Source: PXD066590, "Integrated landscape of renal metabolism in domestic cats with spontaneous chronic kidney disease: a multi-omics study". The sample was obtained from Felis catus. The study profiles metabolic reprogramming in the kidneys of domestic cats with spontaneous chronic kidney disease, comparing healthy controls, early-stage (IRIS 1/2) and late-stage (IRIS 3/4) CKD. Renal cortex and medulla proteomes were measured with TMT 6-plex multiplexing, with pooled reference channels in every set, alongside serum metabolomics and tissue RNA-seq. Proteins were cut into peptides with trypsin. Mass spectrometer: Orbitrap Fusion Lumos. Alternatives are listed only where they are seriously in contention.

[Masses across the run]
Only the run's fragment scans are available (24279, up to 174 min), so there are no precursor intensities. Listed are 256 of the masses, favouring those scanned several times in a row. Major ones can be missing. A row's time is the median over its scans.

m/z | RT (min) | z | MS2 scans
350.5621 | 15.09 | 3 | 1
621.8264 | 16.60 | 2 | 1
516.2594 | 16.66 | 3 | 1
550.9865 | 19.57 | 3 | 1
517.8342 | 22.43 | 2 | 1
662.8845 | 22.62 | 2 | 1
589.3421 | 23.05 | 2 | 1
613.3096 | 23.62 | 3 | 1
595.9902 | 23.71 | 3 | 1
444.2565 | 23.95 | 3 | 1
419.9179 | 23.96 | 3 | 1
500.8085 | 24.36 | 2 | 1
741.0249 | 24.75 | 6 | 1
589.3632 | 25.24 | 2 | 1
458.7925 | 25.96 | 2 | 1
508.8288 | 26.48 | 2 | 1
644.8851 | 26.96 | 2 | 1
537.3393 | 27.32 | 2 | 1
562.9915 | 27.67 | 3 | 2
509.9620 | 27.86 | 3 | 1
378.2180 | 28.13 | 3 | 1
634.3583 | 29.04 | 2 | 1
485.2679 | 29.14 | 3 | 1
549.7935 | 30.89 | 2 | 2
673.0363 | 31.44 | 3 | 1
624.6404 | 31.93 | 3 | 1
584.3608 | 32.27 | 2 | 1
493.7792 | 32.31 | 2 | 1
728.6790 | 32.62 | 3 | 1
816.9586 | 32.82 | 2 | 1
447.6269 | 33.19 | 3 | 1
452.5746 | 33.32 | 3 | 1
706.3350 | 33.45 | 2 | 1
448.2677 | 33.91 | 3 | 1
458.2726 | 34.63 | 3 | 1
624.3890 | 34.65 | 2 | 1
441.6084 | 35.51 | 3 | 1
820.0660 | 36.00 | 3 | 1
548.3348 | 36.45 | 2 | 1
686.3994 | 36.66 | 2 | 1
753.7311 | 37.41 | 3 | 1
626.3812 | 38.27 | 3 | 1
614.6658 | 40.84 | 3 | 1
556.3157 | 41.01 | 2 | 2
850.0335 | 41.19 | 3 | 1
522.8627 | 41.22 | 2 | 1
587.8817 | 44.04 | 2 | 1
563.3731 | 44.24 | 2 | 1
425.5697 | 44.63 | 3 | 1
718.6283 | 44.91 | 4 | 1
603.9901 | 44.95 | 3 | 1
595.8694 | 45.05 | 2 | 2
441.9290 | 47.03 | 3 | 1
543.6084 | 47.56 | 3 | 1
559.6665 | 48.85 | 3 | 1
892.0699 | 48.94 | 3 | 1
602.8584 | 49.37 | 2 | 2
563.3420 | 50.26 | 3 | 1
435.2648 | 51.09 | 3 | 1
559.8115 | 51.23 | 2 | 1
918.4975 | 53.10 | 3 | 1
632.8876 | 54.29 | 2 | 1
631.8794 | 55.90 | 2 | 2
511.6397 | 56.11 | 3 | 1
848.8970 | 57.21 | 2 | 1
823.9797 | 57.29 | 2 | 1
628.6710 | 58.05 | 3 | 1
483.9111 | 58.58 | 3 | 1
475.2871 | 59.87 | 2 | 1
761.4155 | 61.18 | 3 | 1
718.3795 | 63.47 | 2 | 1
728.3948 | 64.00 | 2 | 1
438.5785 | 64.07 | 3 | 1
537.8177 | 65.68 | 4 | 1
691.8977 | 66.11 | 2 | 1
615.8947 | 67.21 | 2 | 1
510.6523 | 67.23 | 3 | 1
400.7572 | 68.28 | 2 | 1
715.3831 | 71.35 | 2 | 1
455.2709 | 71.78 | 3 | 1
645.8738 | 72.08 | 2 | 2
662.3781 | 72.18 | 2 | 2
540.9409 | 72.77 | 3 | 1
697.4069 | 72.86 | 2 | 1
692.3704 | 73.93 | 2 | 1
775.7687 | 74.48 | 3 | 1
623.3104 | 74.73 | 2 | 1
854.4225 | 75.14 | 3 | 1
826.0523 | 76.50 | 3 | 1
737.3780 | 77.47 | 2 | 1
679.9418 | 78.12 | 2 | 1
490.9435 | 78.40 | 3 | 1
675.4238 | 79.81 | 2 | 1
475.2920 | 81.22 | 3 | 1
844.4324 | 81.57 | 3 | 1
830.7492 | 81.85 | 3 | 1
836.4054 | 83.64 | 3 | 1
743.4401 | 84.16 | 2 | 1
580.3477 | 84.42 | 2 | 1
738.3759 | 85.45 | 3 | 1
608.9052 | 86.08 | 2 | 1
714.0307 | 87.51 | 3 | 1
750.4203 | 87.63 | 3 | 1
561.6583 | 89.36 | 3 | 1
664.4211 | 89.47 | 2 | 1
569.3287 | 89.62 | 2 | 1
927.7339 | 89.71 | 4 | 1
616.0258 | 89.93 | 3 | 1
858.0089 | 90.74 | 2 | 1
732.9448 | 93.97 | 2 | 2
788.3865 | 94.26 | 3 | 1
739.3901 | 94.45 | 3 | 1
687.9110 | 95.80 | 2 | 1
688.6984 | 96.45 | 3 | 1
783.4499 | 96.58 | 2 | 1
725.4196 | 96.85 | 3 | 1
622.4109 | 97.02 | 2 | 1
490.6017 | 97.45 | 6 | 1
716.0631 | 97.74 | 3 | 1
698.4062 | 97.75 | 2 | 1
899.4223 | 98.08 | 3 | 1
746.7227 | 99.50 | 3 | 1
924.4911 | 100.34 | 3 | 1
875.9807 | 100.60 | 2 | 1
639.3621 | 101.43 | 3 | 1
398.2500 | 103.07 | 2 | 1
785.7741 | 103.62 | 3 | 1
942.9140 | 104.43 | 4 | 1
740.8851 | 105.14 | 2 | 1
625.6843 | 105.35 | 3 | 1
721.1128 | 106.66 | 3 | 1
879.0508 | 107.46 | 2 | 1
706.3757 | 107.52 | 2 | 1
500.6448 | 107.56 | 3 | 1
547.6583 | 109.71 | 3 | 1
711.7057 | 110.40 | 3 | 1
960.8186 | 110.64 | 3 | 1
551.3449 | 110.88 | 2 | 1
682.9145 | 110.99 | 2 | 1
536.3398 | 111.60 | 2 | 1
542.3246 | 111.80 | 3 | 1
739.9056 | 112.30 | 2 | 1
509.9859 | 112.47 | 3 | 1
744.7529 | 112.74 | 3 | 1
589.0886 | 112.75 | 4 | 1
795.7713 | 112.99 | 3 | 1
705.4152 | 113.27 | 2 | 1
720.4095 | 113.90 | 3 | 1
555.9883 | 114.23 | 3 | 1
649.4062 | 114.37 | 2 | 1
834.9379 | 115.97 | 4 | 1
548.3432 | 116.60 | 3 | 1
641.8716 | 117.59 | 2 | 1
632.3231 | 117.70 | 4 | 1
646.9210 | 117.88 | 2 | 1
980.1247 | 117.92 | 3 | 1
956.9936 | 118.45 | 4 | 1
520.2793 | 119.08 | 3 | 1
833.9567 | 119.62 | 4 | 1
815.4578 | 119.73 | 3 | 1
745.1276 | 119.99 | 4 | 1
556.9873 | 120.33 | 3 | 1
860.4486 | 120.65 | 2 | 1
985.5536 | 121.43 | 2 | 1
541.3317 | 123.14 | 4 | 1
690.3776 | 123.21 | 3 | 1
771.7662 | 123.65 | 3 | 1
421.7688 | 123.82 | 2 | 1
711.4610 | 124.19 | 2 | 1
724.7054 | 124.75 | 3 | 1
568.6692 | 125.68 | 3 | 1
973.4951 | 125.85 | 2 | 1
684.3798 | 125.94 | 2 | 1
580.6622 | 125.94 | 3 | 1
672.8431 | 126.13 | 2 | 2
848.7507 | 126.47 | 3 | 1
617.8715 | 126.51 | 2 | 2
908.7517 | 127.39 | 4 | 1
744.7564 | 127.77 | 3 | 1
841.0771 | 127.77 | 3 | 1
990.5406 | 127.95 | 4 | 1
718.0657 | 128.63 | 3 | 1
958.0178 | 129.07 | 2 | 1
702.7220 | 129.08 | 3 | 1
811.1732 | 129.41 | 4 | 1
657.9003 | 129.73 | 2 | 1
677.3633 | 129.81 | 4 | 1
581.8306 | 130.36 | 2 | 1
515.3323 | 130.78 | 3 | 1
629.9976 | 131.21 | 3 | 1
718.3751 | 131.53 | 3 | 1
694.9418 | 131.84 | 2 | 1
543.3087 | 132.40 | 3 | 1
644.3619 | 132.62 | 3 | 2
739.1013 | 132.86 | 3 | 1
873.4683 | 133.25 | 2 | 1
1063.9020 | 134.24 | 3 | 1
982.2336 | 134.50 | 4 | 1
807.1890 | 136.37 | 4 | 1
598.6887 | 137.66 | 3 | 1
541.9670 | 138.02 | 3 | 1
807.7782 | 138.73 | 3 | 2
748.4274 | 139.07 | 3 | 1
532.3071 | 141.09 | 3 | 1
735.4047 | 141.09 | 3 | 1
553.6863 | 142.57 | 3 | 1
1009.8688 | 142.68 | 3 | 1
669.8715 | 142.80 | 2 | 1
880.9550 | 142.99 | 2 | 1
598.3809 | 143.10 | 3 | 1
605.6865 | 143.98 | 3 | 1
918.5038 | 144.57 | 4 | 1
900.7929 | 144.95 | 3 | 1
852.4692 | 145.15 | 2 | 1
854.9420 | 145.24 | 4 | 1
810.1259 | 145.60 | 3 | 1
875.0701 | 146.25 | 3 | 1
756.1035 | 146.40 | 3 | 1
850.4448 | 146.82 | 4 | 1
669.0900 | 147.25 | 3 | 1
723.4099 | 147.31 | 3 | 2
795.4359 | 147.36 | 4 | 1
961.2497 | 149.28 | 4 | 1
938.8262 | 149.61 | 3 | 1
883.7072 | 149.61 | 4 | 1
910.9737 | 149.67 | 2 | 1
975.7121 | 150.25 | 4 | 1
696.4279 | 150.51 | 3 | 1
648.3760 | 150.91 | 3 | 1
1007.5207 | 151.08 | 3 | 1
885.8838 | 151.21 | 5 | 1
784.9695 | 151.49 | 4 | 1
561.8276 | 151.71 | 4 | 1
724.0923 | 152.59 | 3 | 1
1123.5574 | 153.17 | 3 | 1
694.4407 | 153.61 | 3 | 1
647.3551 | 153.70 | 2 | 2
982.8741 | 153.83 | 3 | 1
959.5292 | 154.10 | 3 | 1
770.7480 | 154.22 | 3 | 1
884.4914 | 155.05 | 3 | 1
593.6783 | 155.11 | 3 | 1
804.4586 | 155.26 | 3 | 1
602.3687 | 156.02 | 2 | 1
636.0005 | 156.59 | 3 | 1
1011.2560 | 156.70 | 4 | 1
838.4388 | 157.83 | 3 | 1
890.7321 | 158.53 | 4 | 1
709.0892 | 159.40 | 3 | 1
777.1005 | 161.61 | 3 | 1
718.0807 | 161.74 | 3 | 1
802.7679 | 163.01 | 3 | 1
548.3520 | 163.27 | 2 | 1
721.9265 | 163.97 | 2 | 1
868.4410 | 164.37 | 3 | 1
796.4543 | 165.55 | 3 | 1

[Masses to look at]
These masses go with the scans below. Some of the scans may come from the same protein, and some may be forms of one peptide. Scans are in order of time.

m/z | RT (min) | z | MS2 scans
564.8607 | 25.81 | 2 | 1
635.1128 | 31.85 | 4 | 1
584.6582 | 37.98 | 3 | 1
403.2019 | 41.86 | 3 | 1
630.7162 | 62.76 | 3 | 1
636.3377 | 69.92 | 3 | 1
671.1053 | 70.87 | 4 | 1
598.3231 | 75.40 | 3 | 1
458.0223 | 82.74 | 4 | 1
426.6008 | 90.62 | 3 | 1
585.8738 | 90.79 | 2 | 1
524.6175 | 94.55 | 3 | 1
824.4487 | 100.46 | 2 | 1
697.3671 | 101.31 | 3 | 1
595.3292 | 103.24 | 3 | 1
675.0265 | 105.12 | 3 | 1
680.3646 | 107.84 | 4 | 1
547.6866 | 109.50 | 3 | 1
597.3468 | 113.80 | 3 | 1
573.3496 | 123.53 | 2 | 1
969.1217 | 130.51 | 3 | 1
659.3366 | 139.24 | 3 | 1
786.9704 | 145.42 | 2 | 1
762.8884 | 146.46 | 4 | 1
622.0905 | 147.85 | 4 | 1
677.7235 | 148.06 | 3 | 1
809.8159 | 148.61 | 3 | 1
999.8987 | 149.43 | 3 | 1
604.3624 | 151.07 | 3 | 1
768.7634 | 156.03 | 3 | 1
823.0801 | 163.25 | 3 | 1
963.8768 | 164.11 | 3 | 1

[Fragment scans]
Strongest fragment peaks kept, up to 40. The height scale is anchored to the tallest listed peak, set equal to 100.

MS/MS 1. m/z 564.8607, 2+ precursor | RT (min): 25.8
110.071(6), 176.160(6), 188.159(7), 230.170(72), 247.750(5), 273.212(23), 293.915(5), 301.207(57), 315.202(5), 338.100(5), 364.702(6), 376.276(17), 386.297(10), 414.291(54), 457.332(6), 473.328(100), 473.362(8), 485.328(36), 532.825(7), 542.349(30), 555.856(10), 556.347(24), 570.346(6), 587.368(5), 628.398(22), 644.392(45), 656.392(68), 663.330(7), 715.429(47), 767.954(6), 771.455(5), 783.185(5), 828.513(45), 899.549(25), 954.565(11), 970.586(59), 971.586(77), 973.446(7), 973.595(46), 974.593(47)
Peaks accounted for: y1 +K(+229.16) 376.276 | y2 +P 473.328 | y3 +N 587.368 | y4 +G 644.392 | y5 +A 715.429 | y6 +L 828.513 | b1 +(+229.16)-A 301.207 | b2 +L 414.291 | b3 +A 485.328 | b4 +G 542.349 | b5 +N 656.392 | y3-NH3 570.346 | a1 273.212 | a2 386.297 | a3 457.332 | a5 628.398 | precursor-H2O(2+) 555.856 | precursor-NH3(2+) 556.347 | whole tag 230.170
Assignment: (+229.16)-ALAGNPK(+229.16)
Confidence: 99%
From: SH3 domain-binding glutamic acid-rich-like protein (SH3BGRL3, A0ABI8AH67)

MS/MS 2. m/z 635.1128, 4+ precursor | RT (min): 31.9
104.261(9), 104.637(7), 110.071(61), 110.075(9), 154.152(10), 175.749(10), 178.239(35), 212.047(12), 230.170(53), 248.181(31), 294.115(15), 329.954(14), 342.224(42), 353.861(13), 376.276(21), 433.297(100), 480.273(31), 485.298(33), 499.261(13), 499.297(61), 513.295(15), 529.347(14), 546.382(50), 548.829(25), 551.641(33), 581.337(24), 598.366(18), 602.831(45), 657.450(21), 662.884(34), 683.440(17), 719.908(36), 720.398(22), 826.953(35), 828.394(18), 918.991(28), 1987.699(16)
Peaks accounted for: y1 +K(+229.16) 376.276 | y2 +G 433.297 | y3 +I 546.382 | y4 +H 683.440 | y4(2+) 342.224 | b5(2+) 499.297 | b6(2+) +V 548.829 | b7(2+) +V 598.366 | b8(2+) +E 662.884 | b9(2+) +N 719.908 | b9(3+) 480.273 | b10(3+) +V 513.295 | b11(2+) +D 826.953 | b11(3+) 551.641 | b13-H2O(2+) 918.991 | immonium H 110.071 | whole tag 230.170
Assignment: (+229.16)-K(+229.16)DGTHVVENVDTTHIGK(+229.16)
Confidence: 99%
From: Transglutaminase-like domain-containing protein (F13A1, A0ABI7ZRT8)

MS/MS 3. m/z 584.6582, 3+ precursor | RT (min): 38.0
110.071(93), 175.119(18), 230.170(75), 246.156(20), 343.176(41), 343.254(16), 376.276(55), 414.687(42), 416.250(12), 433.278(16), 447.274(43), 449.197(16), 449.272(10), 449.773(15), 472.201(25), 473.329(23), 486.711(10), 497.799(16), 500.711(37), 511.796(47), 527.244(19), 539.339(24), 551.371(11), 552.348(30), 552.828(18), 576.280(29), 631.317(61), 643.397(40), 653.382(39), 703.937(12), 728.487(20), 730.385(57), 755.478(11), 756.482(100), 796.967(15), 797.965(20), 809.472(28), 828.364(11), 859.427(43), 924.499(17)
Peaks accounted for: y1 +R 175.119 | y2 +A 246.156 | y7 631.317 | y8 +V 730.385 | y9 +E 859.427 | b1 +(+229.16)-L 343.254 | b5 643.397 | b6 +L 756.482 | b7(2+) +H 447.274 | b8(2+) +E 511.796 | a6 728.487 | immonium H 110.071 | whole tag 230.170
Assignment: (+229.16)-LVGSGLHEVGAAGEAR
Confidence: 99%
From: Elastin microfibril interfacer 1 (EMILIN1, A0ABI7XES5)

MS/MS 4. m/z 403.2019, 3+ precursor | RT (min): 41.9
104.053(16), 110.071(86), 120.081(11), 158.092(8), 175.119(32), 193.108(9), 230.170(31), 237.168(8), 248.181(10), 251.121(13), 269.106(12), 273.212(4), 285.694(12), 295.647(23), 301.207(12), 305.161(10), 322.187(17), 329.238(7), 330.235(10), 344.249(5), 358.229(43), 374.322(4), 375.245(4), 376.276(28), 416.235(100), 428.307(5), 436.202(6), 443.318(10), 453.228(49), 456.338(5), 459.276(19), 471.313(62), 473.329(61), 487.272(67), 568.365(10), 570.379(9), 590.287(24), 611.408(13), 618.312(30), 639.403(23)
Peaks accounted for: y1 +R 175.119 | y2 +F 322.187 | y3 +M 453.228 | y4 +H 590.287 | y4(2+) 295.647 | b1 +(+229.16)-A 301.207 | b2 +D 416.235 | b3 +A 487.272 | b4 +M 618.312 | y1-NH3 158.092 | y2-NH3 305.161 | y3-NH3 436.202 | a1 273.212 | a3 459.276 | int MH 269.106 | immonium M 104.053 | immonium H 110.071 | immonium F 120.081 | whole tag 230.170
Assignment: (+229.16)-ADAMHMFR
Confidence: 99%
From: Sodium/mannose cotransporter SLC5A10 (SPNS2, A0ABI7Y037)

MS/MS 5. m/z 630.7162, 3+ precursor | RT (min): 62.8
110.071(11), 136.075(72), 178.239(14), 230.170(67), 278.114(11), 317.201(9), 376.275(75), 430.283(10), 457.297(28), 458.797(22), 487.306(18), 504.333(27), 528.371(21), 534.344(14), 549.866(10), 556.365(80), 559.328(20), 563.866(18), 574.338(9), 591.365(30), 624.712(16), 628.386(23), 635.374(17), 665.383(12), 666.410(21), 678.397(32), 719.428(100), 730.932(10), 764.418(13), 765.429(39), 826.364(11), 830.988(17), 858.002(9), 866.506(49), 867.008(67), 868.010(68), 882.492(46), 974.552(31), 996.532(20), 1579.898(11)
Peaks accounted for: y1 +K(+229.16) 376.275 | y3 +C(+57.02)V 635.374 | y4 +E 764.418 | y6 +PL 974.552 | y7(2+) +K(+229.16) 666.410 | y8(2+) +E 730.932 | b1 +(+229.16)-S 317.201 | b2 +L 430.283 | b3 +E 559.328 | b4(2+) +K(+229.16) 458.797 | b6(2+) +PL 563.866 | b7(2+) +E 628.386 | precursor-H2O(3+) 624.712 | whole tag 230.170
Assignment: (+229.16)-SLEK(+229.16)PLEC(+57.02)VK(+229.16)
Confidence: 99%
From: Thrombospondin type 1 domain containing 7A (THSD7A, A0ABI7W173)
Apparently also in the isolation window: (+229.16)-INVYYNESSSQK(+229.16), 3+, precursor 630.67. Ions: b2 457.297 | y2 504.333 | b3 556.365 | y3 591.365 | y4 678.397 | b4 719.428 | y5 765.429 | b5 882.492 | b6 996.532

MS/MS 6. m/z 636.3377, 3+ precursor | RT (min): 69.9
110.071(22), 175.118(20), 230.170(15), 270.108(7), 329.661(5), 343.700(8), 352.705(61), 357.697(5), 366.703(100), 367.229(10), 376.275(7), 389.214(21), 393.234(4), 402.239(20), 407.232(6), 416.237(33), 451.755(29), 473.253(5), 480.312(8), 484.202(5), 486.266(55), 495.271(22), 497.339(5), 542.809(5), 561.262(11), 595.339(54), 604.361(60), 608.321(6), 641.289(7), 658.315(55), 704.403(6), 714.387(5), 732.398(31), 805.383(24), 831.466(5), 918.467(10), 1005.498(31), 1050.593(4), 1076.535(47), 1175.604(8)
Peaks accounted for: y1 +R 175.118 | y3 +VD 389.214 | y5 +GD 561.262 | y6 +P 658.315 | y6(2+) 329.661 | y7 +F 805.383 | y8 +L 918.467 | y9 +S 1005.498 | y10 +A 1076.535 | y11 +V 1175.604 | b1 +(+229.16)-H 367.229 | b2 +L 480.312 | b3 +D 595.339 | b4 +H 732.398 | b4(2+) 366.703 | b5 +V 831.466 | b5(2+) 416.237 | b6(2+) +A 451.755 | b7(2+) +S 495.271 | y6-NH3 641.289 | b4-H2O 714.387 | b4-H2O(2+) 357.697 | b5-H2O(2+) 407.232 | b7-H2O(2+) 486.266 | b8-H2O(2+) 542.809 | a4 704.403 | int PGD 270.108 | int PGDVD 484.202 | immonium H 110.071 | whole tag 230.170
Assignment: (+229.16)-HLDHVASLFPGDVDR
Confidence: 99%
From: Alpha-1,4 glucan phosphorylase (PYGL, A0ABI7VWS2)

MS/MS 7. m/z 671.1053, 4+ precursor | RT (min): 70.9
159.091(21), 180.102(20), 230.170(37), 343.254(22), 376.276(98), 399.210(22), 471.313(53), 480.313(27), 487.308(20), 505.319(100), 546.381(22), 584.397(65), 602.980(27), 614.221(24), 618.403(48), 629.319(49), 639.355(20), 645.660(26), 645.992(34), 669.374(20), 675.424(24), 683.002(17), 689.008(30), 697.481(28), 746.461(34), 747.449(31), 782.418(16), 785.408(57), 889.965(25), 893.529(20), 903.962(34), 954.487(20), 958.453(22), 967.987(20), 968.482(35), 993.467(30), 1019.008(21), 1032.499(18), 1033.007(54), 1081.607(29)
Peaks accounted for: y1 +K(+229.16) 376.276 | y2 +E 505.319 | y3 +L 618.403 | y4 +E 747.449 | b1 +(+229.16)-L 343.254 | b2 +Q 471.313 | b3 +L 584.397 | b4 +L 697.481 | b14(2+) 967.987 | b14(3+) 645.660 | b15(2+) +E 1032.499 | y2-H2O 487.308 | whole tag 230.170 | b14(3+) isotope 645.992 | b14(2+) isotope 968.482
Assignment: (+229.16)-LQLLC(+57.02)GEHRPENEEELEK(+229.16)
Confidence: 90%
From: Metaxin-1 (A0ABI7X0A5)

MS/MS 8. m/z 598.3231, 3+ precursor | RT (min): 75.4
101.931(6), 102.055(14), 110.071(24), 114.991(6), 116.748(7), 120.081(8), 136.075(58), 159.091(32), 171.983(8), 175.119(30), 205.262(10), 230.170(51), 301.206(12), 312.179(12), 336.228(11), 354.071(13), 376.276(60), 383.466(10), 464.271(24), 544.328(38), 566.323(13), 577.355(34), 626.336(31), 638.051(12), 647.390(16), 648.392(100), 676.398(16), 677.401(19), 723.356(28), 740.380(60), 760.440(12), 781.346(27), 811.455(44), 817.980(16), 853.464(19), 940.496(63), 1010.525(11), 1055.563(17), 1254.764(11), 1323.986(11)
Peaks accounted for: y1 +R 175.119 | y2 +H 312.179 | y5 +SVQ 626.336 | y6 +N 740.380 | y7 +L 853.464 | b1 +(+229.16)-A 301.206 | b2 +Y 464.271 | b3 +I 577.355 | b4 +A 648.392 | b5 +Y 811.455 | b6 +E 940.496 | y6-NH3 723.356 | immonium E 102.055 | immonium H 110.071 | immonium Y 136.075 | whole tag 230.170
Assignment: (+229.16)-AYIAYELNSVQHR
Confidence: 99%
From: Acetyl-CoA carboxylase 1 (ACACA, A0ABI8ACI9)

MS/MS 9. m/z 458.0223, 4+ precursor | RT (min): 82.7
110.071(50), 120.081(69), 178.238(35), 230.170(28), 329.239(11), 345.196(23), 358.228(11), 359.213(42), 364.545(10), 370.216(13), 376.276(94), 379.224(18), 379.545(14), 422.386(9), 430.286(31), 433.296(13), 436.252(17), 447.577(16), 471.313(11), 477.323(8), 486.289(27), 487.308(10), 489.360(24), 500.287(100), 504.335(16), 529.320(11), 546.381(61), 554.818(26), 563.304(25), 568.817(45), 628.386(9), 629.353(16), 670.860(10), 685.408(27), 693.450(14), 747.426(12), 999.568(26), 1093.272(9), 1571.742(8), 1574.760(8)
Peaks accounted for: y1 +K(+229.16) 376.276 | y2 +I 489.360 | y3 +G 546.381 | y4 +F 693.450 | b4(2+) 379.224 | b6 +IE 999.568 | b6(2+) 500.287 | b7(2+) +H 568.817 | b7(3+) 379.545 | b9(2+) +FG 670.860 | b9(3+) 447.577 | b4-H2O(2+) 370.216 | immonium H 110.071 | immonium F 120.081 | whole tag 230.170
Assignment: (+229.16)-IREEIEHFGIK(+229.16)
Confidence: 99%
From: Septin 4 (A0ABI7ZRM9)

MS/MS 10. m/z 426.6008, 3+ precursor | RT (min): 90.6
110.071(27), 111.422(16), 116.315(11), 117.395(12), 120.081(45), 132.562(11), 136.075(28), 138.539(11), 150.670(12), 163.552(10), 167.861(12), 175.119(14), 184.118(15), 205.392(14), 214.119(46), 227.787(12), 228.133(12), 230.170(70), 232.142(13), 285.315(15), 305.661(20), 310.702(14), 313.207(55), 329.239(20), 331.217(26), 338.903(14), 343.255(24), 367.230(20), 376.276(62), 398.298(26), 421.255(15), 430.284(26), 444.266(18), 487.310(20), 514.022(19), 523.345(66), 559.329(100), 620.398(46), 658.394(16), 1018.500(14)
Peaks accounted for: y1 +K(+229.16) 376.276 | y2 +F 523.345 | y3 +P 620.398 | y3(2+) 310.702 | b1 +(+229.16)-T 331.217 | b2 +V 430.284 | b3 +E 559.329 | b4 +V 658.394 | immonium F 120.081 | whole tag 230.170
Assignment: (+229.16)-TVEVPFK(+229.16)
Confidence: 98%
From: GMP reductase (GMPR2, A0ABI8A1I7)

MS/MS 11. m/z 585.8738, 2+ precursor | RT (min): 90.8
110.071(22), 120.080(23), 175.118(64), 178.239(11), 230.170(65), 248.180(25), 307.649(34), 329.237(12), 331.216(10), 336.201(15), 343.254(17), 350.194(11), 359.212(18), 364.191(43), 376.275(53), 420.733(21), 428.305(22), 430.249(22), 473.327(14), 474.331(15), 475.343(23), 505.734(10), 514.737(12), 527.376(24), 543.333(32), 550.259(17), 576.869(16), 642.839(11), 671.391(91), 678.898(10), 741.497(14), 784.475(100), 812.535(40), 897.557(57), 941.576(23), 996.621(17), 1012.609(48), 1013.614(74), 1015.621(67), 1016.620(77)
Peaks accounted for: y1 +R 175.118 | y6 741.497 | y7 +A 812.535 | b1 +(+229.16)-E 359.212 | b2 +A 430.249 | b3 +I 543.333 | b4 +Q 671.391 | b5 +L 784.475 | b6 +I 897.557 | b7 +V 996.621 | a1 331.216 | precursor-H2O(2+) 576.869 | whole tag 230.170
Assignment: (+229.16)-EAIQLIVR
Confidence: 99%
From: Phosphoglucomutase-1 (PGM1, A0ABI7YCI6)

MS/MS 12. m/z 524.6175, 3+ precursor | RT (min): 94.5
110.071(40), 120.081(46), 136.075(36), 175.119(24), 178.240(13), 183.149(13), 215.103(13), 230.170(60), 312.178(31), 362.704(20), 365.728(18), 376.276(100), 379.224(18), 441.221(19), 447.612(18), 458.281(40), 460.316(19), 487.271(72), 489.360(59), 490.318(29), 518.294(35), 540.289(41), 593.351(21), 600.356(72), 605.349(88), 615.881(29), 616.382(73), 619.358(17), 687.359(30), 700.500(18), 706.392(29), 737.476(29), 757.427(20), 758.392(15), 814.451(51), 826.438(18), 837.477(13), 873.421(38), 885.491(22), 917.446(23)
Peaks accounted for: y1 +R 175.119 | y2 +H 312.178 | y3 +E 441.221 | y4 +V 540.289 | y5 +F 687.359 | y6 +A 758.392 | y7 +D 873.421 | b2 +(+229.16)-QE 487.271 | b3 +L 600.356 | b5 +VD 814.451 | b6 +A 885.491 | immonium H 110.071 | immonium F 120.081 | whole tag 230.170
Assignment: (+229.16)-QELVDAFVEHR
Confidence: 99%
From: Clustered mitochondria protein homolog (CLUH, A0ABI8AGX8)

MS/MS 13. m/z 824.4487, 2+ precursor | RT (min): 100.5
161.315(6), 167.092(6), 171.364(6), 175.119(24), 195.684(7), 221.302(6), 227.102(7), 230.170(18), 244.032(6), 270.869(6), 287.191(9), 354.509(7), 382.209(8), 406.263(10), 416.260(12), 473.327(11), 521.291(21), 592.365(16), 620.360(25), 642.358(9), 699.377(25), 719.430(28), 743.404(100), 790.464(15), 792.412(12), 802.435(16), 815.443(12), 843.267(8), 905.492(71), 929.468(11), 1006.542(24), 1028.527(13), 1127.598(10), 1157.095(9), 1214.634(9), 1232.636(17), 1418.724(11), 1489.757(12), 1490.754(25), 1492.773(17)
Peaks accounted for: y1 +R 175.119 | y3 +LQ 416.260 | y5 +PE 642.358 | y6 +T 743.404 | y8 +AD 929.468 | y9 +V 1028.527 | y10 +V 1127.598 | y11 +S 1214.634 | b1 +(+229.16)-G 287.191 | b3 +FS 521.291 | b4 +V 620.360 | b5 +V 719.430 | b6 +A 790.464 | b7 +D 905.492 | b8 +T 1006.542 | b10 +PE 1232.636 | a2 406.263 | a4 592.365 | precursor-H2O(2+) 815.443 | int PE 227.102 | whole tag 230.170
Assignment: (+229.16)-GFSVVADTPELQR
Confidence: 99%
From: LIM and SH3 domain protein 1 (LASP1, A0ABI8AEI0)

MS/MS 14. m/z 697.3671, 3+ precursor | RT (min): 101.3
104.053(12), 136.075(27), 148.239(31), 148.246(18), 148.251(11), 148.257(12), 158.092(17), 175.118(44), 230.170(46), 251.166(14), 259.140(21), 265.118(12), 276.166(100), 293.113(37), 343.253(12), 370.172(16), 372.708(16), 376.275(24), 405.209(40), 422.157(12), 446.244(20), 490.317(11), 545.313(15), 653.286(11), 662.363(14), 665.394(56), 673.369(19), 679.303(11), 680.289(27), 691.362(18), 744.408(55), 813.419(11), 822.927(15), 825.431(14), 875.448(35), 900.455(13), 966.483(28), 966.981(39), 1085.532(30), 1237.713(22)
Peaks accounted for: y1 +R 175.118 | y4(2+) +LRG 251.166 | y15(2+) 822.927 | b2 +(+229.16)-SE 446.244 | b3 +V 545.313 | b4 +Q 673.369 | b5 +A 744.408 | b6 +M 875.448 | y1-NH3 158.092 | y7-NH3 813.419 | y8-NH3 900.455 | y10-NH3 1085.532 | precursor-H2O(3+) 691.362 | immonium M 104.053 | whole tag 230.170
Assignment: (+229.16)-SEVQAMLGQSAEELRGR
Confidence: 90%
From: Apolipoprotein E (NOP53, A0ABI7Y791)

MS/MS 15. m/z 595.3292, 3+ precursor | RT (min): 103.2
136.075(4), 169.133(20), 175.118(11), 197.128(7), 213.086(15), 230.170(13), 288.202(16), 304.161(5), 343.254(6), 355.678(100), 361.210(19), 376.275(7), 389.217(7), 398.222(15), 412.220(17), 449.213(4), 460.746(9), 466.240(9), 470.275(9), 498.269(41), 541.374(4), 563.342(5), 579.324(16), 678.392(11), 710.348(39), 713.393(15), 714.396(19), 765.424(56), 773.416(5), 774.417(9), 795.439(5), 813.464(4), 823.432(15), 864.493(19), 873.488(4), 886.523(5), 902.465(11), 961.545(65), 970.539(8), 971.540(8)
Peaks accounted for: y1 +R 175.118 | y4 +YGA 466.240 | y5 +I 579.324 | y6 +V 678.392 | y7 +S 765.424 | y8 +V 864.493 | y9 +P 961.545 | b1 +(+229.16)-M 361.210 | b2 +H 498.269 | b4 +PD 710.348 | b4(2+) 355.678 | b5 +I 823.432 | b5(2+) 412.220 | b6(2+) +P 460.746 | y4-NH3 449.213 | a2 470.275 | a5 795.439 | int PV-CO 169.133 | int PV 197.128 | int PD 213.086 | immonium Y 136.075 | whole tag 230.170
Assignment: (+229.16)-MHPDIPVSVIYGAR
Confidence: 99%
From: 1-acylglycerol-3-phosphate O-acyltransferase ABHD5 (ABHD5, A0ABI7WDM3)

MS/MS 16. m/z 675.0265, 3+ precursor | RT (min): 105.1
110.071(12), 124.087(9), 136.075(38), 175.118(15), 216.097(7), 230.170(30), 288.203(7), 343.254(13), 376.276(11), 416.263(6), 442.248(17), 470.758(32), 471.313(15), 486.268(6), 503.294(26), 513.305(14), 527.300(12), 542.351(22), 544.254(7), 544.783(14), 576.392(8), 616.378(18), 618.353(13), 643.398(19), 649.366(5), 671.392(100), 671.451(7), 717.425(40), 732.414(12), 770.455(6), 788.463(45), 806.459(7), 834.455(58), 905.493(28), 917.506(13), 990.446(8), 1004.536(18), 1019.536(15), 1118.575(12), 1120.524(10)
Peaks accounted for: y1 +R 175.118 | y2 +L 288.203 | y3 +Q 416.263 | y4 +S 503.294 | y5 +I 616.378 | y6 +T 717.425 | y7 +A 788.463 | y8 +E 917.506 | y9 +S 1004.536 | y10 +N 1118.575 | b1 +(+229.16)-L 343.254 | b2 +Q 471.313 | b3 +A 542.351 | b4 +E 671.392 | b5 +Y 834.455 | b6 +A 905.493 | b7 +N 1019.536 | y4-NH3 486.268 | y7-H2O 770.455 | a4 643.398 | a5 806.459 | int SQ 216.097 | immonium Y 136.075 | whole tag 230.170
Assignment: (+229.16)-LQAEYANSEATISQLR
Confidence: 99%
From: Early endosome antigen 1 (EEA1, A0ABI7XHW7)

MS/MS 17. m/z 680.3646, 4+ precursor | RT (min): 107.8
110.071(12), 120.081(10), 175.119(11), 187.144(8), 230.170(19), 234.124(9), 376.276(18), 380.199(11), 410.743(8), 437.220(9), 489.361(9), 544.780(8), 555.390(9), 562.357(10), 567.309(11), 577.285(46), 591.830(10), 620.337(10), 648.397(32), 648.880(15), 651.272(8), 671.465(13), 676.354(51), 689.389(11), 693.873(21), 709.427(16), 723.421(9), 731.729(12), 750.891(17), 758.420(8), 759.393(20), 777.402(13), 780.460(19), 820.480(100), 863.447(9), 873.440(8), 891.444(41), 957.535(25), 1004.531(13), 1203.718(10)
Peaks accounted for: y1 +R 175.119 | y7 723.421 | y8 +P 820.480 | y8(2+) 410.743 | y9 +H 957.535 | y11(2+) +PQ 591.830 | y12(2+) +G 620.337 | y13(2+) +F 693.873 | y14(2+) +N 750.891 | b3 +(+229.16)-DTM 577.285 | b4 +V 676.354 | b5 +T 777.402 | b6 +N 891.444 | b7 +L 1004.531 | b5-H2O 759.393 | b6-H2O 873.440 | a6 863.447 | immonium H 110.071 | immonium F 120.081 | whole tag 230.170
Assignment: (+229.16)-DTMVTNLTLNFGPQHPAAHGVLR
Confidence: 99%
From: NADH dehydrogenase [ubiquinone] iron-sulfur protein 2, mitochondrial (NDUFS2, A0ABI7XZL4)

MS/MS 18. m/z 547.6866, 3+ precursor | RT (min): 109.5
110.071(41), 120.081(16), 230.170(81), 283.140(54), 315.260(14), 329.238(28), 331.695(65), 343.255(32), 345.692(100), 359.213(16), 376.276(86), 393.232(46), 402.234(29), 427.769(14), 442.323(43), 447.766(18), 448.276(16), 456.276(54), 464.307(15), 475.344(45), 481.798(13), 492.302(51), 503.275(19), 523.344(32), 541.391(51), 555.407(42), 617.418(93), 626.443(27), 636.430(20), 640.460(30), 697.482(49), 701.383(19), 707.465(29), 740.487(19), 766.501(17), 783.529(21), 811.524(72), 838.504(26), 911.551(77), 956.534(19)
Peaks accounted for: y1 +K(+229.16) 376.276 | y2 +V 475.344 | y4 +AA 617.418 | b1 +(+229.16)-V 329.238 | b2 +L 442.323 | b3 +I 555.407 | b4 +A 626.443 | b5 +N 740.487 | b7 +NG 911.551 | whole tag 230.170
Assignment: (+229.16)-VLIANNGIAAVK(+229.16)
Confidence: 99%
From: Acetyl-CoA carboxylase 1 (ACACA, A0ABI8ACI9)

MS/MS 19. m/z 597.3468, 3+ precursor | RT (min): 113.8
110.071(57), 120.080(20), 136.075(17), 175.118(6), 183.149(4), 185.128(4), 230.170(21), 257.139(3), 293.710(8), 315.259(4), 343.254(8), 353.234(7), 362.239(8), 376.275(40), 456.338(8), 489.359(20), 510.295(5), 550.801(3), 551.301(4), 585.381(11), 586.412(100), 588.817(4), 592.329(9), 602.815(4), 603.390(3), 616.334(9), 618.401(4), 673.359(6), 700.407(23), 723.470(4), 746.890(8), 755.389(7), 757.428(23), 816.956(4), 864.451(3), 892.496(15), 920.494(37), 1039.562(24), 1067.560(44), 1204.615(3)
Peaks accounted for: y1 +K(+229.16) 376.275 | y2 +I 489.359 | y3 +P 586.412 | y3(2+) 293.710 | y4 +H 723.470 | y4(2+) 362.239 | b1 +(+229.16)-L 343.254 | b2 +I 456.338 | b3 +E 585.381 | b4 +N(+0.98) 700.407 | b5 +G 757.428 | b6 +Y 920.494 | b7 +F 1067.560 | b8 +H 1204.615 | b8(2+) 602.815 | a1 315.259 | a6 892.496 | a7 1039.562 | immonium H 110.071 | immonium F 120.080 | immonium Y 136.075 | whole tag 230.170
Assignment: (+229.16)-LIEN(+0.98)GYFHPIK(+229.16)
Confidence: 99%
From: Sushi domain-containing protein (F13B, A0ABI7W620)

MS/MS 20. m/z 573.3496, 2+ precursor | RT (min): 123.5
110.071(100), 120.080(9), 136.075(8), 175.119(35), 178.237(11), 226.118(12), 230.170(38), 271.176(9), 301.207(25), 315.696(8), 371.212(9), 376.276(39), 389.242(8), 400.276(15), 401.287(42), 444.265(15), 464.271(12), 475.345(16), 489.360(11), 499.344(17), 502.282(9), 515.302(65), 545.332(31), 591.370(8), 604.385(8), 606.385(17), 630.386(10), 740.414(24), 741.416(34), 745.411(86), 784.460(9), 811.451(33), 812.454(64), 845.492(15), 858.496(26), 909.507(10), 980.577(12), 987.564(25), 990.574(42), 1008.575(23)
Peaks accounted for: y1 +R 175.119 | y3 +LL 401.287 | y7 845.492 | b1 +(+229.16)-A 301.207 | b2 +V 400.276 | b3 +V 499.344 | b4 +M 630.386 | b5 +D 745.411 | b6 +L 858.496 | y2-NH3 271.176 | whole tag 230.170
Assignment: (+229.16)-AVVMDLLR
Confidence: 99%
From: Acetyl-CoA carboxylase 1 (ACACA, A0ABI8ACI9)

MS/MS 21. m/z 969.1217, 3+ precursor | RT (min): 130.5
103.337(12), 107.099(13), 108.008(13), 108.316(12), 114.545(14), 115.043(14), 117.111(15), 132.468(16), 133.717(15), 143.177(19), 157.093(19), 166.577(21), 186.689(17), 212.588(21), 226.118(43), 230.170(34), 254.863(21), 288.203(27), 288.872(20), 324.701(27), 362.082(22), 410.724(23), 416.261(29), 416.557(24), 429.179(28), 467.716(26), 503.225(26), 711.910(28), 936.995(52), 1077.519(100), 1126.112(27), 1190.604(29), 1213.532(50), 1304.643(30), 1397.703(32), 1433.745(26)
Peaks accounted for: y2 +IR 288.203 | y3 +Q 416.261 | y8 1077.519 | y9 +I 1190.604 | y10 +N 1304.643 | b9 1213.532 | int PQYN 503.225 | whole tag 230.170
Assignment: (+229.16)-WTC(+57.02)TSSSSSPQYNIC(+57.02)EQMIQIR
Confidence: 90%
From: Cytoplasmic FMR1-interacting protein (CYFIP1, M3WIC1)

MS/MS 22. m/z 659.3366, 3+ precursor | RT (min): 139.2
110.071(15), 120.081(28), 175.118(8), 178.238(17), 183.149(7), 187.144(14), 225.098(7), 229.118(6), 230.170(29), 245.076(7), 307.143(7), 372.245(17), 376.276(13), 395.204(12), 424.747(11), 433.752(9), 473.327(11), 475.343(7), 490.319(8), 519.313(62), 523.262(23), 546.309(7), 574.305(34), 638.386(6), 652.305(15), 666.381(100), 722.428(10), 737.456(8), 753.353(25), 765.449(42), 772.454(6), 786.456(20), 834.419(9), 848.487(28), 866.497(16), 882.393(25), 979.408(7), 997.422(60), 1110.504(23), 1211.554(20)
Peaks accounted for: y1 +R 175.118 | y3 +GY 395.204 | y4 +Q 523.262 | y5 +E 652.305 | y6 +T 753.353 | y7 +E 882.393 | y8 +D 997.422 | y9 +L 1110.504 | y10 +T 1211.554 | b2 +(+229.16)-AA 372.245 | b3 +F 519.313 | b4 +F 666.381 | b5 +V 765.449 | b6 +T 866.497 | y8-H2O 979.408 | b6-H2O 848.487 | a4 638.386 | a5 737.456 | int LD 229.118 | int DE 245.076 | immonium F 120.081 | whole tag 230.170
Assignment: (+229.16)-AAFFVTLDETEQGYR
Confidence: 99%
From: Carnitine palmitoyltransferase 1A (A0ABI8ASE5)

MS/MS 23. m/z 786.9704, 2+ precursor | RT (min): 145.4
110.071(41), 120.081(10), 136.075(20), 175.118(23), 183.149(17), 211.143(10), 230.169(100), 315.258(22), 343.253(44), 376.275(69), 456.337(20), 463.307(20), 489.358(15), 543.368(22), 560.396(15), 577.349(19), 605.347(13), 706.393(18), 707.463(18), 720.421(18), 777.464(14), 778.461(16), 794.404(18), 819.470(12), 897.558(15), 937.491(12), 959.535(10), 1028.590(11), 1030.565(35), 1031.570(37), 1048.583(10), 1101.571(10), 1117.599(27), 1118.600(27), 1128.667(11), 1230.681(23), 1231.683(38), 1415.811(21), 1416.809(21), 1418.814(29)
Peaks accounted for: y1 +R 175.118 | y10 1030.565 | y11 +S 1117.599 | y12 +L 1230.681 | b1 +(+229.16)-L 343.253 | b2 +L 456.337 | b3 +S 543.368 | b7 897.558 | b8 +M 1028.590 | a1 315.258 | precursor-NH3(2+) 778.461 | whole tag 230.169 | y10 isotope 1031.570 | y11 isotope 1118.600
Assignment: (+229.16)-LLSPGSLMVLSAR
Confidence: 99%
From: Sepiapterin reductase (SPR, A0ABI7XKL8)

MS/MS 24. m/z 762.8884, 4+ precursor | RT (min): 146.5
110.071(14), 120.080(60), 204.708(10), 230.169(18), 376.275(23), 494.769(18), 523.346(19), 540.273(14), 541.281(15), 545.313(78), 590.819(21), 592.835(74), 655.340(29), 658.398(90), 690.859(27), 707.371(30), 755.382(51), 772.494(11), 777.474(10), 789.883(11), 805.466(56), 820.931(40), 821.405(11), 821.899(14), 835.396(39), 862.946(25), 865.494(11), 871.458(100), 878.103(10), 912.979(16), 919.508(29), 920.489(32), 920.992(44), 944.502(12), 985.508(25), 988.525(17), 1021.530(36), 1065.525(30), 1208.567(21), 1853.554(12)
Peaks accounted for: y7 920.489 | y8 +T 1021.530 | b6 944.502 | b7(2+) +H 541.281 | b8(2+) +V 590.819 | b9(2+) +E 655.340 | b10(2+) +A 690.859 | b11(2+) +E 755.382 | b12(2+) +C(+57.02) 835.396 | immonium H 110.071 | immonium F 120.080 | whole tag 230.169
Assignment: (+229.16)-HLAEYTHVEAEC(+57.02)PFLTFEELLNR at M+1
Confidence: 90%
From: Asparagine--tRNA ligase, cytoplasmic (NARS1, A0ABI7YM19)
Apparently also in the isolation window: (+229.16)-SLDLFNC(+57.02)EVTNLNDYRENVFK(+229.16), 4+, precursor 762.89. Ions: y1 376.275 | y2 523.346 | b3 545.313 | b4 658.398 | b5 805.466 | y5 865.494 | b6 919.508

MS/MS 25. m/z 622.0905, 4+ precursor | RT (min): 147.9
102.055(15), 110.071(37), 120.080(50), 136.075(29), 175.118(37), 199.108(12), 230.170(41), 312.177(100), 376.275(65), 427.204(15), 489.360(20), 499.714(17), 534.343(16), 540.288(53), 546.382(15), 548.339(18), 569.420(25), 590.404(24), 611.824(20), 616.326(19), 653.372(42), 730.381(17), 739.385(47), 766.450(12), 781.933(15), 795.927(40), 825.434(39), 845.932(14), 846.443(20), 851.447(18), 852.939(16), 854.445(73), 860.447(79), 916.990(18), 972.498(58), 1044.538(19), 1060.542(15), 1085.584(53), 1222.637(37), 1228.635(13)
Peaks accounted for: y1 +R 175.118 | y2 +H 312.177 | y3 +D 427.204 | y4 +L 540.288 | y5 +L 653.372 | y6 +L 766.450 | b5 825.434 | b6 +F 972.498 | b7 +L 1085.584 | b8 +H 1222.637 | b8(2+) 611.824 | b11(2+) +PTG 739.385 | b12(2+) +L 795.927 | b13(2+) +E 860.447 | b14(2+) +L 916.990 | b11-H2O(2+) 730.381 | b13-H2O(2+) 851.447 | int PT 199.108 | immonium E 102.055 | immonium H 110.071 | immonium F 120.080 | immonium Y 136.075 | whole tag 230.170
Assignment: (+229.16)-FVEGYFLHPTGLELLLDHR
Confidence: 99%
From: Amine oxidase (AOC1, A0ABI7XRB1)

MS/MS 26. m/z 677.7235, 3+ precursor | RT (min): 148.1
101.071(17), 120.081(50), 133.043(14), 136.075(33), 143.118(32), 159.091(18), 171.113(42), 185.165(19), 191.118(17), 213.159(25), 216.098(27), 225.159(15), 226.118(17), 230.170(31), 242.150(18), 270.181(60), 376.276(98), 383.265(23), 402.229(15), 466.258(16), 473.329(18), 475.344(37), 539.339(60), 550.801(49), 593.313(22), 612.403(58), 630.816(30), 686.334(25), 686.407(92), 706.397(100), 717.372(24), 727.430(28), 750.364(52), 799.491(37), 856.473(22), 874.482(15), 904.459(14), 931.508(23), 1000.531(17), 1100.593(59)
Peaks accounted for: y1 +K(+229.16) 376.276 | y2 +Y 539.339 | y3 +F 686.407 | y4 +I 799.491 | b3 +(+229.16)-FES 593.313 | b4 +L 706.397 | b6 +PA 874.482 | b7 +G 931.508 | b6-H2O 856.473 | b8-H2O 1000.531 | int AGS 216.098 | int PAG 226.118 | immonium F 120.081 | immonium Y 136.075 | whole tag 230.170
Assignment: (+229.16)-FESLPAGSTLIFYK(+229.16)
Confidence: 99%
From: Torsin-1A-interacting protein 1 (TOR1AIP1, A0ABI7WCU7)

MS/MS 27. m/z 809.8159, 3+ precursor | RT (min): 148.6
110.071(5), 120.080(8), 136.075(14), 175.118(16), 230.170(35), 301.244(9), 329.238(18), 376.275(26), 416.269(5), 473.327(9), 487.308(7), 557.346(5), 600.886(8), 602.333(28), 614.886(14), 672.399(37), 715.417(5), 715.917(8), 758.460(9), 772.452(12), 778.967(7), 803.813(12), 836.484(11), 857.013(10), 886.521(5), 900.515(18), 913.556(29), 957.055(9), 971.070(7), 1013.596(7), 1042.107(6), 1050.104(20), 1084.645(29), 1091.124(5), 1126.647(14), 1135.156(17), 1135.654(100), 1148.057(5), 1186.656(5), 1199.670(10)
Peaks accounted for: y1 +R 175.118 | y10 1084.645 | y11 +D 1199.670 | y12(2+) +K(+229.16) 778.967 | y14(2+) +GV 857.013 | y15(2+) +L 913.556 | y16(2+) +D 971.070 | y18(2+) +SA 1050.104 | b1 +(+229.16)-V 329.238 | b2 +S 416.269 | b3 +A 487.308 | b4 +D 602.333 | b5 +L 715.417 | b8(2+) +GVK(+229.16) 614.886 | b9(2+) +D 672.399 | b10(2+) +S 715.917 | b12(2+) +LQ 836.484 | b13(2+) +Q 900.515 | b14(2+) +L 957.055 | b15(2+) +L 1013.596 | b16(2+) +G 1042.107 | a1 301.244 | precursor-H2O(3+) 803.813 | whole tag 230.170
Assignment: (+229.16)-VSADLGVK(+229.16)DSLQQLLGAVR
Confidence: 99%
From: Sepiapterin reductase (SPR, A0ABI7XKL8)

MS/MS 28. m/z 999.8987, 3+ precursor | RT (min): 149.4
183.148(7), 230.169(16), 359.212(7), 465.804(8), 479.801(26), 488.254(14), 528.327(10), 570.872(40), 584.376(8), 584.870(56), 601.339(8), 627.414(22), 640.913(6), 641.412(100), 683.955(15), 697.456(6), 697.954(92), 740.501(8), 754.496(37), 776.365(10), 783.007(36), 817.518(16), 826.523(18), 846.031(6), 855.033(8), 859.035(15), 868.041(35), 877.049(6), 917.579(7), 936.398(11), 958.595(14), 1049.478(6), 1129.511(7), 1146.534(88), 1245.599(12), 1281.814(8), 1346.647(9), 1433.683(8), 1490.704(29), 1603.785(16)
Peaks accounted for: y6 776.365 | y7 +C(+57.02) 936.398 | y8 +L 1049.478 | y9 +P 1146.534 | y10 +V 1245.599 | y11 +T 1346.647 | y12 +S 1433.683 | y13 +G 1490.704 | y14 +L 1603.785 | b1 +(+229.16)-E 359.212 | b2 +E 488.254 | b3 +I 601.339 | b4 +K(+229.16) 958.595 | b4(2+) 479.801 | b5(2+) +P 528.327 | b6(2+) +I 584.870 | b7 +L 1281.814 | b7(2+) 641.412 | b8(2+) +L 697.954 | b9(2+) +L 754.496 | b10(2+) +G 783.007 | b11(2+) +S 826.523 | b12(2+) +T 877.049 | y9-NH3 1129.511 | b11-H2O(2+) 817.518 | b12-H2O(2+) 868.041 | b13-H2O(2+) 917.579 | whole tag 230.169
Assignment: (+229.16)-EEIK(+229.16)PILLLGSTVPLC(+57.02)SAQWER
Confidence: 99%
From: Carnitine palmitoyltransferase 1A (A0ABI8ASE5)

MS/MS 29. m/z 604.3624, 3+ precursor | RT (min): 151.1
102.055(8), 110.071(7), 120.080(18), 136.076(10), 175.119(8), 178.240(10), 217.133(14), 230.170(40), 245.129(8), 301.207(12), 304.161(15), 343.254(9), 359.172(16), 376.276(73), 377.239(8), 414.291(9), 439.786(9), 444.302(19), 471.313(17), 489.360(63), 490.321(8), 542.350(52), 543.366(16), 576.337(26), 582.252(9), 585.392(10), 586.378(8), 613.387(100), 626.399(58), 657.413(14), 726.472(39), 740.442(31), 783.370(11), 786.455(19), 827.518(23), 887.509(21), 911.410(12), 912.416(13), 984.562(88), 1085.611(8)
Peaks accounted for: y1 +R 175.119 | y6 626.399 | y7 +N 740.442 | y8 +F 887.509 | y9 +P 984.562 | y10 +T 1085.611 | b1 +(+229.16)-A 301.207 | b2 +L 414.291 | b3 +G 471.313 | b4 +A 542.350 | b5 +A 613.387 | b6 +L 726.472 | b7 +T 827.518 | a5 585.392 | int PF-CO 217.133 | int PF 245.129 | int PFN 359.172 | immonium F 120.080 | whole tag 230.170
Assignment: (+229.16)-ALGAALTPFNPLAGLR
Confidence: 99%
From: 1-acylglycerol-3-phosphate O-acyltransferase ABHD5 (ABHD5, A0ABI7WDM3)

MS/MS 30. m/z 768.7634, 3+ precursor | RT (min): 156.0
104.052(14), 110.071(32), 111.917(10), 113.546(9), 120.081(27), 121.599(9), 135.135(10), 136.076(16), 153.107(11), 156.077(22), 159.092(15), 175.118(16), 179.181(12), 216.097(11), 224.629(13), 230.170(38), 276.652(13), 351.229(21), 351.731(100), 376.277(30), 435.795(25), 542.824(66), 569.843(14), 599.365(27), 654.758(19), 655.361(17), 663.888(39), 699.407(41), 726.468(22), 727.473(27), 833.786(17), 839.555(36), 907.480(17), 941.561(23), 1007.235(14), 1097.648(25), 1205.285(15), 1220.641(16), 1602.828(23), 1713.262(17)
Peaks accounted for: y1 +R 175.118 | y8 907.480 | y11 +LEA 1220.641 | y15 1602.828 | b2(2+) +(+229.16)-K(+229.16)D 351.731 | b6(2+) 542.824 | b7(2+) +L 599.365 | b8(2+) +E 663.888 | b9(2+) +A 699.407 | immonium F 120.081 | immonium W 159.092 | whole tag 230.170
Assignment: (+229.16)-K(+229.16)DPVADLEAWVTGFAAR
Confidence: 90%
From: N-acetyl-alpha-glucosaminidase (NAGLU, A0ABI7X4W2)

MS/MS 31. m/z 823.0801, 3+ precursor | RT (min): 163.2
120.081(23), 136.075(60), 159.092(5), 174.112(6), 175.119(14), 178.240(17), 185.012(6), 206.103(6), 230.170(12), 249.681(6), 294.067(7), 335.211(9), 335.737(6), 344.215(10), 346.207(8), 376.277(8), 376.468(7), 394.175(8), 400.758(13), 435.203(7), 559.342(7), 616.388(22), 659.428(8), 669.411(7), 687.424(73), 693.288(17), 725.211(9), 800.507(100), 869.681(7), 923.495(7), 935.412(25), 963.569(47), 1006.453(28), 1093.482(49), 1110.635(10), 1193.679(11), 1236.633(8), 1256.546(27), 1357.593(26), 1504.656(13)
Peaks accounted for: y1 +R 175.119 | y3 +ME 435.203 | y5 +EE 693.288 | y7 +LE 935.412 | y8 +A 1006.453 | y9 +S 1093.482 | y10 +Y 1256.546 | y11 +T 1357.593 | y12 +F 1504.656 | b4 616.388 | b5 +A 687.424 | b6 +L 800.507 | b7 +Y 963.569 | b8 +F 1110.635 | b5-H2O 669.411 | b9-H2O 1193.679 | a5 659.428 | immonium F 120.081 | immonium Y 136.075 | whole tag 230.170
Assignment: (+229.16)-LATTALYFTYSALEEEMER
Confidence: 99%
From: heme oxygenase (biliverdin-producing) (HMOX2, A0ABI7WGS2)

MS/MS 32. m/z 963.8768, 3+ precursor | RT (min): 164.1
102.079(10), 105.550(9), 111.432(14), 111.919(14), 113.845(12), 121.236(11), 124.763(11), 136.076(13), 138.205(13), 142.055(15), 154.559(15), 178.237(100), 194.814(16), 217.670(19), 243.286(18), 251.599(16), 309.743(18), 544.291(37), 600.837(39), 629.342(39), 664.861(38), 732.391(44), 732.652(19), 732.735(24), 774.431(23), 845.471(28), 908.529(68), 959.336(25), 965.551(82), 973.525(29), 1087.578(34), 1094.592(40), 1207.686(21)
Peaks accounted for: y9 908.529 | y10 +G 965.551 | y11 +E 1094.592 | y12 +L 1207.686 | b6 732.391 | b7 +L 845.471 | b8 +Q 973.525 | b9 +N 1087.578
Assignment: (+229.16)-GMGSGLLQNLGAAVAILEGPGPVQGVVR
Confidence: 90%
From: Superoxide dismutase copper chaperone (CCS, A0ABI8AS91)

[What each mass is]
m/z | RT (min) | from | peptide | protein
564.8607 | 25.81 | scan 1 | (+229.16)-ALAGNPK(+229.16) | SH3BGRL3
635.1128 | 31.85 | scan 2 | (+229.16)-K(+229.16)DGTHVVENVDTTHIGK(+229.16) | F13A1
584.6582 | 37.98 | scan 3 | (+229.16)-LVGSGLHEVGAAGEAR | EMILIN1
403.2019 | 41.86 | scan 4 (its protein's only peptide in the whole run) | (+229.16)-ADAMHMFR | SPNS2 (rests on one peptide)
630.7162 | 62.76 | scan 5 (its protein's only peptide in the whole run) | (+229.16)-SLEK(+229.16)PLEC(+57.02)VK(+229.16) | THSD7A (rests on one peptide)
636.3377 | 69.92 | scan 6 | (+229.16)-HLDHVASLFPGDVDR | PYGL
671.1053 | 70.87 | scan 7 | (+229.16)-LQLLC(+57.02)GEHRPENEEELEK(+229.16) | Metaxin-1 (A0ABI7X0A5)
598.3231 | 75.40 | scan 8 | (+229.16)-AYIAYELNSVQHR | ACACA
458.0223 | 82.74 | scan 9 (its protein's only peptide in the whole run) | (+229.16)-IREEIEHFGIK(+229.16) | Septin 4 (A0ABI7ZRM9) (rests on one peptide)
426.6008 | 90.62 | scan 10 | (+229.16)-TVEVPFK(+229.16) | GMPR2
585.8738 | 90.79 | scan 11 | (+229.16)-EAIQLIVR | PGM1
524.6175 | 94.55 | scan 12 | (+229.16)-QELVDAFVEHR | CLUH
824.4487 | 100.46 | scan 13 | (+229.16)-GFSVVADTPELQR | LASP1
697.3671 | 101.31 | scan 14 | (+229.16)-SEVQAMLGQSAEELRGR | NOP53
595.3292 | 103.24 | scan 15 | (+229.16)-MHPDIPVSVIYGAR | ABHD5
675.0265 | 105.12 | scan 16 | (+229.16)-LQAEYANSEATISQLR | EEA1
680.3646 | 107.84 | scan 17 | (+229.16)-DTMVTNLTLNFGPQHPAAHGVLR | NDUFS2
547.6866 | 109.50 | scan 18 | (+229.16)-VLIANNGIAAVK(+229.16) | ACACA
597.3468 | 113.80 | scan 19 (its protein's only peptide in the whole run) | (+229.16)-LIEN(+0.98)GYFHPIK(+229.16) | F13B (rests on one peptide)
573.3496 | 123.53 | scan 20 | (+229.16)-AVVMDLLR | ACACA
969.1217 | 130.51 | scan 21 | (+229.16)-WTC(+57.02)TSSSSSPQYNIC(+57.02)EQMIQIR | CYFIP1
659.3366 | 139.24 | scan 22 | (+229.16)-AAFFVTLDETEQGYR | Carnitine palmitoyltransferase 1A (A0ABI8ASE5)
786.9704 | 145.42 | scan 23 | (+229.16)-LLSPGSLMVLSAR | SPR
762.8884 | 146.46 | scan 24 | (+229.16)-HLAEYTHVEAEC(+57.02)PFLTFEELLNR at M+1 | NARS1
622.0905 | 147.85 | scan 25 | (+229.16)-FVEGYFLHPTGLELLLDHR | AOC1
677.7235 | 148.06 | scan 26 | (+229.16)-FESLPAGSTLIFYK(+229.16) | TOR1AIP1
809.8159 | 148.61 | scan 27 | (+229.16)-VSADLGVK(+229.16)DSLQQLLGAVR | SPR
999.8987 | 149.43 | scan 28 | (+229.16)-EEIK(+229.16)PILLLGSTVPLC(+57.02)SAQWER | Carnitine palmitoyltransferase 1A (A0ABI8ASE5)
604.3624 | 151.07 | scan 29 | (+229.16)-ALGAALTPFNPLAGLR | ABHD5
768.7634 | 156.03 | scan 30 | (+229.16)-K(+229.16)DPVADLEAWVTGFAAR | NAGLU
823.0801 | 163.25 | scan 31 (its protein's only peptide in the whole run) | (+229.16)-LATTALYFTYSALEEEMER | HMOX2 (rests on one peptide)
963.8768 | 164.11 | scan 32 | (+229.16)-GMGSGLLQNLGAAVAILEGPGPVQGVVR | CCS

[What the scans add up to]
- Scans 8, 18 and 20: 3 peptides of Acetyl-CoA carboxylase 1 (ACACA, A0ABI8ACI9). These scans cover residues 160-171, 1024-1031 and 1196-1208 of its 2385 residues.
- Scans 15 and 29: 2 peptides of 1-acylglycerol-3-phosphate O-acyltransferase ABHD5 (ABHD5, A0ABI7WDM3). These scans cover residues 200-215 and 284-297 of its 349 residues.
- Scans 22 and 28: 2 peptides of Carnitine palmitoyltransferase 1A (A0ABI8ASE5). These scans cover residues 371-392 and 496-510 of its 855 residues.
- Scans 23 and 27: 2 peptides of Sepiapterin reductase (SPR, A0ABI7XKL8). These scans cover residues 36-48 and 72-90 of its 267 residues.